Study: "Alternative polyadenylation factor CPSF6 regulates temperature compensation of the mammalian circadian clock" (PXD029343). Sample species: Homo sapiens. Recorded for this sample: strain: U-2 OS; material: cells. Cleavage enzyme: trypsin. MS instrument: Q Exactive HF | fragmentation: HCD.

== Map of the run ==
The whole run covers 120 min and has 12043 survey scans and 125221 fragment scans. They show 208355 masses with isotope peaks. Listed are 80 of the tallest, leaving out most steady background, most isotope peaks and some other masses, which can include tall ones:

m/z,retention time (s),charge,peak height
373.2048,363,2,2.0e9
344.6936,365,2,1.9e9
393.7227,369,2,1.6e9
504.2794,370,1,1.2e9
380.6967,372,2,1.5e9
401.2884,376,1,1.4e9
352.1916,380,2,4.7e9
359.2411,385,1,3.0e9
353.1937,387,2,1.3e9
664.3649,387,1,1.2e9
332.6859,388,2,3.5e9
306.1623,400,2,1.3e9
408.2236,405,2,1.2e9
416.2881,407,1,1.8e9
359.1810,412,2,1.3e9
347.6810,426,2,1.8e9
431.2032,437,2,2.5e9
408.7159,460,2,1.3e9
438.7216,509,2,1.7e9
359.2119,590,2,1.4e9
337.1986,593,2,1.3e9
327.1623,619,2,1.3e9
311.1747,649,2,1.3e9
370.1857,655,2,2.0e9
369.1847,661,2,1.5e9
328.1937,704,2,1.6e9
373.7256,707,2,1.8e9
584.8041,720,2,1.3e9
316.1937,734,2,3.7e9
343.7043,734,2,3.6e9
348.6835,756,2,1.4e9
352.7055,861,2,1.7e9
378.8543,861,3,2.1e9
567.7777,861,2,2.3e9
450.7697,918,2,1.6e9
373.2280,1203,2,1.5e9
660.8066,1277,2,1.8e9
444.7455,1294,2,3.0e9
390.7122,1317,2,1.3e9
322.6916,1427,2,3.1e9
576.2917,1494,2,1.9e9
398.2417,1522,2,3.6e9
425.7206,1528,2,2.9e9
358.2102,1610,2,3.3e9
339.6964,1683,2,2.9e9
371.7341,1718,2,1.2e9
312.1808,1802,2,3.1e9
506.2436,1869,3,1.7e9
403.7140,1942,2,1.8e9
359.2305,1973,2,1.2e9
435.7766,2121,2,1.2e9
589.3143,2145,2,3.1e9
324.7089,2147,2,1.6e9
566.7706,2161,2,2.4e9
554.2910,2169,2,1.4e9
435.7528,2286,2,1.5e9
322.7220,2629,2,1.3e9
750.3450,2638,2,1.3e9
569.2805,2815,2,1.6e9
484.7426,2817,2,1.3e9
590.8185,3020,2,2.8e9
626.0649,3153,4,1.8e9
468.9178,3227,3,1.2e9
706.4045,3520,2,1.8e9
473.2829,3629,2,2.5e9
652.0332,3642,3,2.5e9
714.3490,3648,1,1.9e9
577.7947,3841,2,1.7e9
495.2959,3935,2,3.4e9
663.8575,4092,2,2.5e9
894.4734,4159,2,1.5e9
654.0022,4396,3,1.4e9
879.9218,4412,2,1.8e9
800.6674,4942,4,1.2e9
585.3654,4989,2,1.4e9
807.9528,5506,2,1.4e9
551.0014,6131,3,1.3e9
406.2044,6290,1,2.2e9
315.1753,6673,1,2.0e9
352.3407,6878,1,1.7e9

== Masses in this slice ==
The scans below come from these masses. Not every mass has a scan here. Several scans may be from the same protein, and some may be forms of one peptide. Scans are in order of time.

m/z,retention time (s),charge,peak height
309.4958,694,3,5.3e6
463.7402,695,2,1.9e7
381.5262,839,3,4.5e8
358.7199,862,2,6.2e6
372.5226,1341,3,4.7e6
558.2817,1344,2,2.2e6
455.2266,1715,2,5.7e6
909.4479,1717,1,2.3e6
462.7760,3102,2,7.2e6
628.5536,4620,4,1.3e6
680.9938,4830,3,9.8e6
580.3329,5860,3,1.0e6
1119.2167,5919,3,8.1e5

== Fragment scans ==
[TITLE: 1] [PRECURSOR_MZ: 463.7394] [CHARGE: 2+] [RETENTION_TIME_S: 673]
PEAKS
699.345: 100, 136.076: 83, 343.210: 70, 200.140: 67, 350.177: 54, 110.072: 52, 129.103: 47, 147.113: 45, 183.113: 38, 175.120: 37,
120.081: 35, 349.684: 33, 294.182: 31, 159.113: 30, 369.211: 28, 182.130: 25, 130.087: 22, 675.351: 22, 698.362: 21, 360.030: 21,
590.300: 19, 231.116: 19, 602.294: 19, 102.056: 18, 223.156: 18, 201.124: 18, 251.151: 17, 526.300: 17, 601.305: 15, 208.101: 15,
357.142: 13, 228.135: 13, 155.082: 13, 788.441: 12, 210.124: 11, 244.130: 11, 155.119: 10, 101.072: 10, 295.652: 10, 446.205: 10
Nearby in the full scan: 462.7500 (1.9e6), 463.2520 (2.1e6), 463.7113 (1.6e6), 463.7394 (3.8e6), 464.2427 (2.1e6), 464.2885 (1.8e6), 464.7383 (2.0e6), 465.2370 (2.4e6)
Assigned peaks: y7 = 699.345, y3 = 343.210, a2 = 200.140, y7²⁺ = 350.177, y1 = 175.120, y6 = 602.294, int(PGSD) = 357.142, b2 = 228.135, b2-H2O = 210.124, a1 = 101.072
Ranked matches: {"QVPGSDPAR": "secure, 99%"}

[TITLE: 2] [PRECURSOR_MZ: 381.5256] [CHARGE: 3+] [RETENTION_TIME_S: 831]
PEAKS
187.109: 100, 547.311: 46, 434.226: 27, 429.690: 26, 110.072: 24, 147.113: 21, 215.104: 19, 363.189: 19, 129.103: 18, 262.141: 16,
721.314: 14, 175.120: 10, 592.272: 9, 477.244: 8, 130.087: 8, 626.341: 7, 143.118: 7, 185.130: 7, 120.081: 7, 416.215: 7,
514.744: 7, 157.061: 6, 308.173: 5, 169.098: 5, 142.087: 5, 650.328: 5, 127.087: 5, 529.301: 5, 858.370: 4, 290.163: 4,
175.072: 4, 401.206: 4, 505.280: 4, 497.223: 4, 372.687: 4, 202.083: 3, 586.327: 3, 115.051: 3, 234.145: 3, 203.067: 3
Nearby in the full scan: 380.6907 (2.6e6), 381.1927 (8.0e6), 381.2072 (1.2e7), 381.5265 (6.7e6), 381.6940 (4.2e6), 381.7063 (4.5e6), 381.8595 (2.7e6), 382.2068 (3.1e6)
Assigned peaks: y7²⁺ = 429.690, Imm-H = 110.072, y6 = 721.314, y1 = 175.120, y5 = 592.272, y4 = 477.244, a2 = 143.118, y9²⁺ = 514.744, int(GIH) = 308.173, y7 = 858.370
Ranked matches: {"LGIHEDSTNR as its M+1 isotope": "probable, 90%"}

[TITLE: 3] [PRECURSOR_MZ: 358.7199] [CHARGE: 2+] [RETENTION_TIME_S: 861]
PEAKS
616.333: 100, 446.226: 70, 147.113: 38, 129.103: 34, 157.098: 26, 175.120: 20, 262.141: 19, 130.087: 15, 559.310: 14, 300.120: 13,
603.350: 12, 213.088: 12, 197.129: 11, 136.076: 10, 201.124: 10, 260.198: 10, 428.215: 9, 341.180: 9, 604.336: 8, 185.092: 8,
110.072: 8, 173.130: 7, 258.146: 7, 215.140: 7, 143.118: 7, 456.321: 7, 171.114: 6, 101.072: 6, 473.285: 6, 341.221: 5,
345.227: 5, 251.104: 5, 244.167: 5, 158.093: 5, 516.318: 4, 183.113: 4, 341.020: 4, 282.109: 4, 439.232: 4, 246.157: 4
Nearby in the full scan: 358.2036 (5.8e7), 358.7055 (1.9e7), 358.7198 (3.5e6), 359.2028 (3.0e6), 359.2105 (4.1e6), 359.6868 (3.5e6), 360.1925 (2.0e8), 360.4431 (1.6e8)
Assigned peaks: y1 = 147.113, y1-H2O = 129.103, y1-NH3 = 130.087, y6 = 603.350, b2 = 201.124, a2 = 173.130, Imm-Q = 101.072, a3 = 244.167, y5 = 516.318, b2-H2O = 183.113
Ranked matches: {"ISALQGK": "favoured, 65%", "LSGALQK": "outside chance, 5%"}
The fragments do not clearly separate these candidates.

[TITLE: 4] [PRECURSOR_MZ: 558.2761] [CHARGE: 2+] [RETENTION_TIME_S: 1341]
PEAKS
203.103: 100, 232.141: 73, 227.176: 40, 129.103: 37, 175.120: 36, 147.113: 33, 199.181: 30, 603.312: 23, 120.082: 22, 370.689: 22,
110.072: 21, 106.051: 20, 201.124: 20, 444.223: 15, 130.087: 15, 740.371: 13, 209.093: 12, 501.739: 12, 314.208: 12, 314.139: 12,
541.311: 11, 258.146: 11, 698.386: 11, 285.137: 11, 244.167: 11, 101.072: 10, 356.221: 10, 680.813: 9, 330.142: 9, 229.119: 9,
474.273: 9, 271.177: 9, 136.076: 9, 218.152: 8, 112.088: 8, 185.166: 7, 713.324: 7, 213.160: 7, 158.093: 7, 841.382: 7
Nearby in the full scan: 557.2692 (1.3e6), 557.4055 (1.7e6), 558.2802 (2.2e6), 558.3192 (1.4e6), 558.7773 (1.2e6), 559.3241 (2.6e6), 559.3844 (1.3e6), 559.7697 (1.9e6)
Assigned peaks: y1-H2O = 129.103, y1 = 147.113, y5 = 603.312, Imm-F = 120.082, y6²⁺ = 370.689, Imm-H = 110.072, a2 = 201.124, y7²⁺ = 444.223, y1-NH3 = 130.087, y6 = 740.371, y8²⁺ = 501.739, y2-NH3 = 258.146, Imm-Q = 101.072, b2 = 229.119, y4 = 474.273, b6 = 713.324, b7 = 841.382
Ranked matches: {"LDFHEAQQK": "probable, 90%"}

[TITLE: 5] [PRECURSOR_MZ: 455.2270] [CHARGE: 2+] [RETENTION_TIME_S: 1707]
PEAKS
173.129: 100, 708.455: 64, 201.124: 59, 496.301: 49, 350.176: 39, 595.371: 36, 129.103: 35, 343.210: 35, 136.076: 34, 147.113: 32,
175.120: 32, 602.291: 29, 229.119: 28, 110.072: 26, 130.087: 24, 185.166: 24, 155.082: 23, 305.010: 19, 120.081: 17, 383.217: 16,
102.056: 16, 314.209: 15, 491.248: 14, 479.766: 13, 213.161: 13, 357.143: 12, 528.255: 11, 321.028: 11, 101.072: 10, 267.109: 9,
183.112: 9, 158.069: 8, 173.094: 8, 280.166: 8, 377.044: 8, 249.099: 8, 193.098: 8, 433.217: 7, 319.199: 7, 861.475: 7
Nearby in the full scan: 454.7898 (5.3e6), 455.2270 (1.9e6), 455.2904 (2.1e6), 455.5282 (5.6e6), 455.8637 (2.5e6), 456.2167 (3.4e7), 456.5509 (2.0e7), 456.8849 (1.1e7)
Relative to scan 1, this peptide measures about 17.02 Da lighter. Recurring here: that scan's y1, y3, y6 and y7²⁺.
Assigned peaks: y7²⁺ = 350.176, y3 = 343.210, y1 = 175.120, y6 = 602.291, Imm-Q = 101.072, a2 = 183.112, a3 = 280.166, b2-H2O = 193.098
Ranked matches: {"[Gln->pyro-Glu]-QVPGSDPAR": "secure, 98%"}
Probable second peptide in the scan: TVLVIAHR (2+), giving b2 = 201.124, b3 = 314.209, y3 = 383.217, y4 = 496.301, y5 = 595.371, y6 = 708.455

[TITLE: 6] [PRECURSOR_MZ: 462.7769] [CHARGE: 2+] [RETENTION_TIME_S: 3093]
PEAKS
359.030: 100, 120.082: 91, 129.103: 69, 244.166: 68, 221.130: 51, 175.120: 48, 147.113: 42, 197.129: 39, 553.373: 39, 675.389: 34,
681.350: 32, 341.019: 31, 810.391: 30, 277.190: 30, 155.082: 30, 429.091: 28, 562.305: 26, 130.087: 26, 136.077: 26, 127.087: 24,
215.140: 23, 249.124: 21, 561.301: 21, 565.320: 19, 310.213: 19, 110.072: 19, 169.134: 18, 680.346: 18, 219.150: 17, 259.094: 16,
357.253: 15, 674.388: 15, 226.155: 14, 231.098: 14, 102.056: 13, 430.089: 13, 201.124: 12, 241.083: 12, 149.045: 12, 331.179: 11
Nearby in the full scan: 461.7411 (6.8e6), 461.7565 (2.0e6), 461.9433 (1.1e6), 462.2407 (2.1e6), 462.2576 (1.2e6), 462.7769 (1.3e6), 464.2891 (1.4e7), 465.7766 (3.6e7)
Assigned peaks: y1-H2O = 129.103, y2 = 244.166, y1 = 147.113, y5 = 553.373, y5²⁺ = 277.190, y1-NH3 = 130.087, int(LPV) = 310.213, b2 = 259.094, y3 = 357.253, y2-H2O = 226.155, a2 = 231.098, a1 = 102.056, b2-H2O = 241.083
Ranked matches: {"EELPVIPK": "secure, 99%"}

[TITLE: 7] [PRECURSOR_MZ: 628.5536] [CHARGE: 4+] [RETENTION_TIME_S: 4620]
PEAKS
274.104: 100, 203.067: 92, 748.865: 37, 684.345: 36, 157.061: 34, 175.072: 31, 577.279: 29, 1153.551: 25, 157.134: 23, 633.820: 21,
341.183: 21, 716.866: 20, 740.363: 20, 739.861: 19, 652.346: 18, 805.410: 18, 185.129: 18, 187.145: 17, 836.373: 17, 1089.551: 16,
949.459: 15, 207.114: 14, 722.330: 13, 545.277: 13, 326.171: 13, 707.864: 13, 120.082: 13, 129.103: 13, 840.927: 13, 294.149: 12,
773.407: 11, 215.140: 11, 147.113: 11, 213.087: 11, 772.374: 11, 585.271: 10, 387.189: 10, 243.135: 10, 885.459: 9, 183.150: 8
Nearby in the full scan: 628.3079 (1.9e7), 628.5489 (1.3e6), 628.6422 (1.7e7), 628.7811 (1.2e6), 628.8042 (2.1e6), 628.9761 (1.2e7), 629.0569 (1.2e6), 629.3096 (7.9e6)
Assigned peaks: b12²⁺ = 740.363, a2 = 207.114, Imm-F = 120.082
Ranked matches: {"SFPLWYEEALKDEEERAQDR": "uncertain, 60%"}
Probable second peptide in the scan: SDALETLGFLNHYQM[Oxidation]K (3+), giving y1 = 147.113, b2 = 203.067, b3 = 274.104, y2 = 294.149, b4 = 387.189, y4 = 585.271, y5 = 722.330, y6 = 836.373, y7 = 949.459, y9 = 1153.551

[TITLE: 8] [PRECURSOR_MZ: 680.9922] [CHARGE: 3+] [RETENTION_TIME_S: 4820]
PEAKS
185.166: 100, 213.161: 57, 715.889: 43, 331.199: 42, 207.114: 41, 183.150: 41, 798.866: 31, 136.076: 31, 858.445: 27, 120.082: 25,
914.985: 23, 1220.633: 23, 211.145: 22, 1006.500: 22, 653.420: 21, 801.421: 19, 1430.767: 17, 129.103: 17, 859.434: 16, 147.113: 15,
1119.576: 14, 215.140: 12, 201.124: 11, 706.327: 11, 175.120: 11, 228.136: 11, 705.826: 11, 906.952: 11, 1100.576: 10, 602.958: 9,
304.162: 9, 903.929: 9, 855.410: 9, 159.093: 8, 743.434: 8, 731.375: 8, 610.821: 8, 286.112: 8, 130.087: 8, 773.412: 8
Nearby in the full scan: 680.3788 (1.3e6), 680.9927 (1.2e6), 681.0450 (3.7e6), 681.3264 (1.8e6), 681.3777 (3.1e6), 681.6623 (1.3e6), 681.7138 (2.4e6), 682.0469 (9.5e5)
Assigned peaks: a2 = 207.114, y12²⁺ = 798.866, Imm-Y = 136.076, Imm-F = 120.082, y11²⁺ M+1 = 706.327, y1 = 175.120, y11²⁺ = 705.826, y14³⁺ = 602.958, y2 = 304.162, y14²⁺ = 903.929, y13²⁺ = 855.410, Imm-W = 159.093
Ranked matches: {"SFPLWYEEALKDEEER": "probable, 90%"}

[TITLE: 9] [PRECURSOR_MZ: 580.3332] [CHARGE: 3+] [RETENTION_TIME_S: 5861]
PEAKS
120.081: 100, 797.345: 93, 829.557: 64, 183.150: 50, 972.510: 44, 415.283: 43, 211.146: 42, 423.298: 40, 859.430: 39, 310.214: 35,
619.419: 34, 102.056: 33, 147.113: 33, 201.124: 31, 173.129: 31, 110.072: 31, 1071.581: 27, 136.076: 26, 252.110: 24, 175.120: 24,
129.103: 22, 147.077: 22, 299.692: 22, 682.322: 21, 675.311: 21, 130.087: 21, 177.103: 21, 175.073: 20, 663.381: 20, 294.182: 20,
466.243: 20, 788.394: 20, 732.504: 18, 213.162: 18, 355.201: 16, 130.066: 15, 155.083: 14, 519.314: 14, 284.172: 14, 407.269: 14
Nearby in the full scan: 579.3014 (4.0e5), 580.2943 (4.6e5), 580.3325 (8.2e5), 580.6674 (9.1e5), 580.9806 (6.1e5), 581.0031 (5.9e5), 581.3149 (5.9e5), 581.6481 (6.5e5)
Assigned peaks: Imm-F = 120.081, b7 = 797.345, y7 = 829.557, int(IP-CO) = 183.150, y7²⁺ = 415.283, int(IP) = 211.146, int(IPIV) = 423.298, y5²⁺ = 310.214, y5 = 619.419, Imm-E = 102.056, y1 = 147.113, int(LS) = 201.124, int(LS-CO) = 173.129, Imm-H = 110.072, b2 = 252.110, y1-H2O = 129.103, b6 = 682.322, y1-NH3 = 130.087, y2 = 294.182, b4 = 466.243, y6 = 732.504, int(IV) = 213.162, y3 = 407.269
Ranked matches: {"HNTLSEDIPIVIIFK": "secure, 99%"}

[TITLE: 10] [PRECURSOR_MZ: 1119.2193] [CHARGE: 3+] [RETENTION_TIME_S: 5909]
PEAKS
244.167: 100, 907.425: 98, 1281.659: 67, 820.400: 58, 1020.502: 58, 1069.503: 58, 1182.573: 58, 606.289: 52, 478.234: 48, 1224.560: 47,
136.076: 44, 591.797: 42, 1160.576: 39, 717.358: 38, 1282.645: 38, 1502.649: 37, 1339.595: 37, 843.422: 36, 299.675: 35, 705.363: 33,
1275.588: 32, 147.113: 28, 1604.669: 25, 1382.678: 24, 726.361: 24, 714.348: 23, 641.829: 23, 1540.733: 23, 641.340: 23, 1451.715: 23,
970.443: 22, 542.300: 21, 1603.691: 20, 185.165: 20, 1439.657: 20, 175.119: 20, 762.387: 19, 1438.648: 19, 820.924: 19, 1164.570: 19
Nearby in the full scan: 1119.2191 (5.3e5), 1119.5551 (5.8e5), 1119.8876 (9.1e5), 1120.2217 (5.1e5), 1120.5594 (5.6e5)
Assigned peaks: y2 = 244.167, y8 = 907.425, b12 = 1281.659, y7 = 820.400, y9 = 1020.502, b10 = 1069.503, b11 = 1182.573, y5 = 606.289, y4 = 478.234, y11 = 1224.560, Imm-Y = 136.076, b11²⁺ = 591.797, y13 = 1502.649, y12 = 1339.595, y8-CH4SO = 843.422, y6 = 705.363, y12-CH4SO = 1275.588, y1 = 147.113, b13 = 1382.678, b14-H2O²⁺ = 726.361, b14-H2O = 1451.715, b9 = 970.443, y14 = 1603.691, b11-H2O = 1164.570
Ranked matches: {"EVDPTGHSFVLVTSLGLTYDGM[Oxidation]LSDVQSM[Oxidation]PK": "secure, 99%"}

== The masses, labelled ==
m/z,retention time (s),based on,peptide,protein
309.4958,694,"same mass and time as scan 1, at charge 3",QVPGSDPAR,MAGEA10
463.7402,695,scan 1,QVPGSDPAR,MAGEA10
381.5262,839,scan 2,LGIHEDSTNR as its M+1 isotope,HSP90AB1
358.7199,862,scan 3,ISALQGK (uncertain),"ZNF638, if the peptide is right"
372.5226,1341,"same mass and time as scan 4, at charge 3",LDFHEAQQK,ZNF638
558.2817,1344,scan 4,LDFHEAQQK,ZNF638
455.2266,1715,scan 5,[Gln->pyro-Glu]-QVPGSDPAR,MAGEA10
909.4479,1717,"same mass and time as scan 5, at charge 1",[Gln->pyro-Glu]-QVPGSDPAR,MAGEA10
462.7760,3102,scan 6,EELPVIPK,CCDC86
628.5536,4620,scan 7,SFPLWYEEALKDEEERAQDR (uncertain),"MAGEA10, if the peptide is right"
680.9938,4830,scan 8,SFPLWYEEALKDEEER,MAGEA10
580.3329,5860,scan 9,HNTLSEDIPIVIIFK,POLR3B
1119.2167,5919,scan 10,EVDPTGHSFVLVTSLGLTYDGM[Oxidation]LSDVQSM[Oxidation]PK,MAGEA10

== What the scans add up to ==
- Scans 1, 5, 8 and 10: 3 peptides of Melanoma-associated antigen 10 (MAGEA10, P43363). These scans cover residues 193-223, 285-293 and 325-340 of its 369 residues. Scan 7 may belong here too.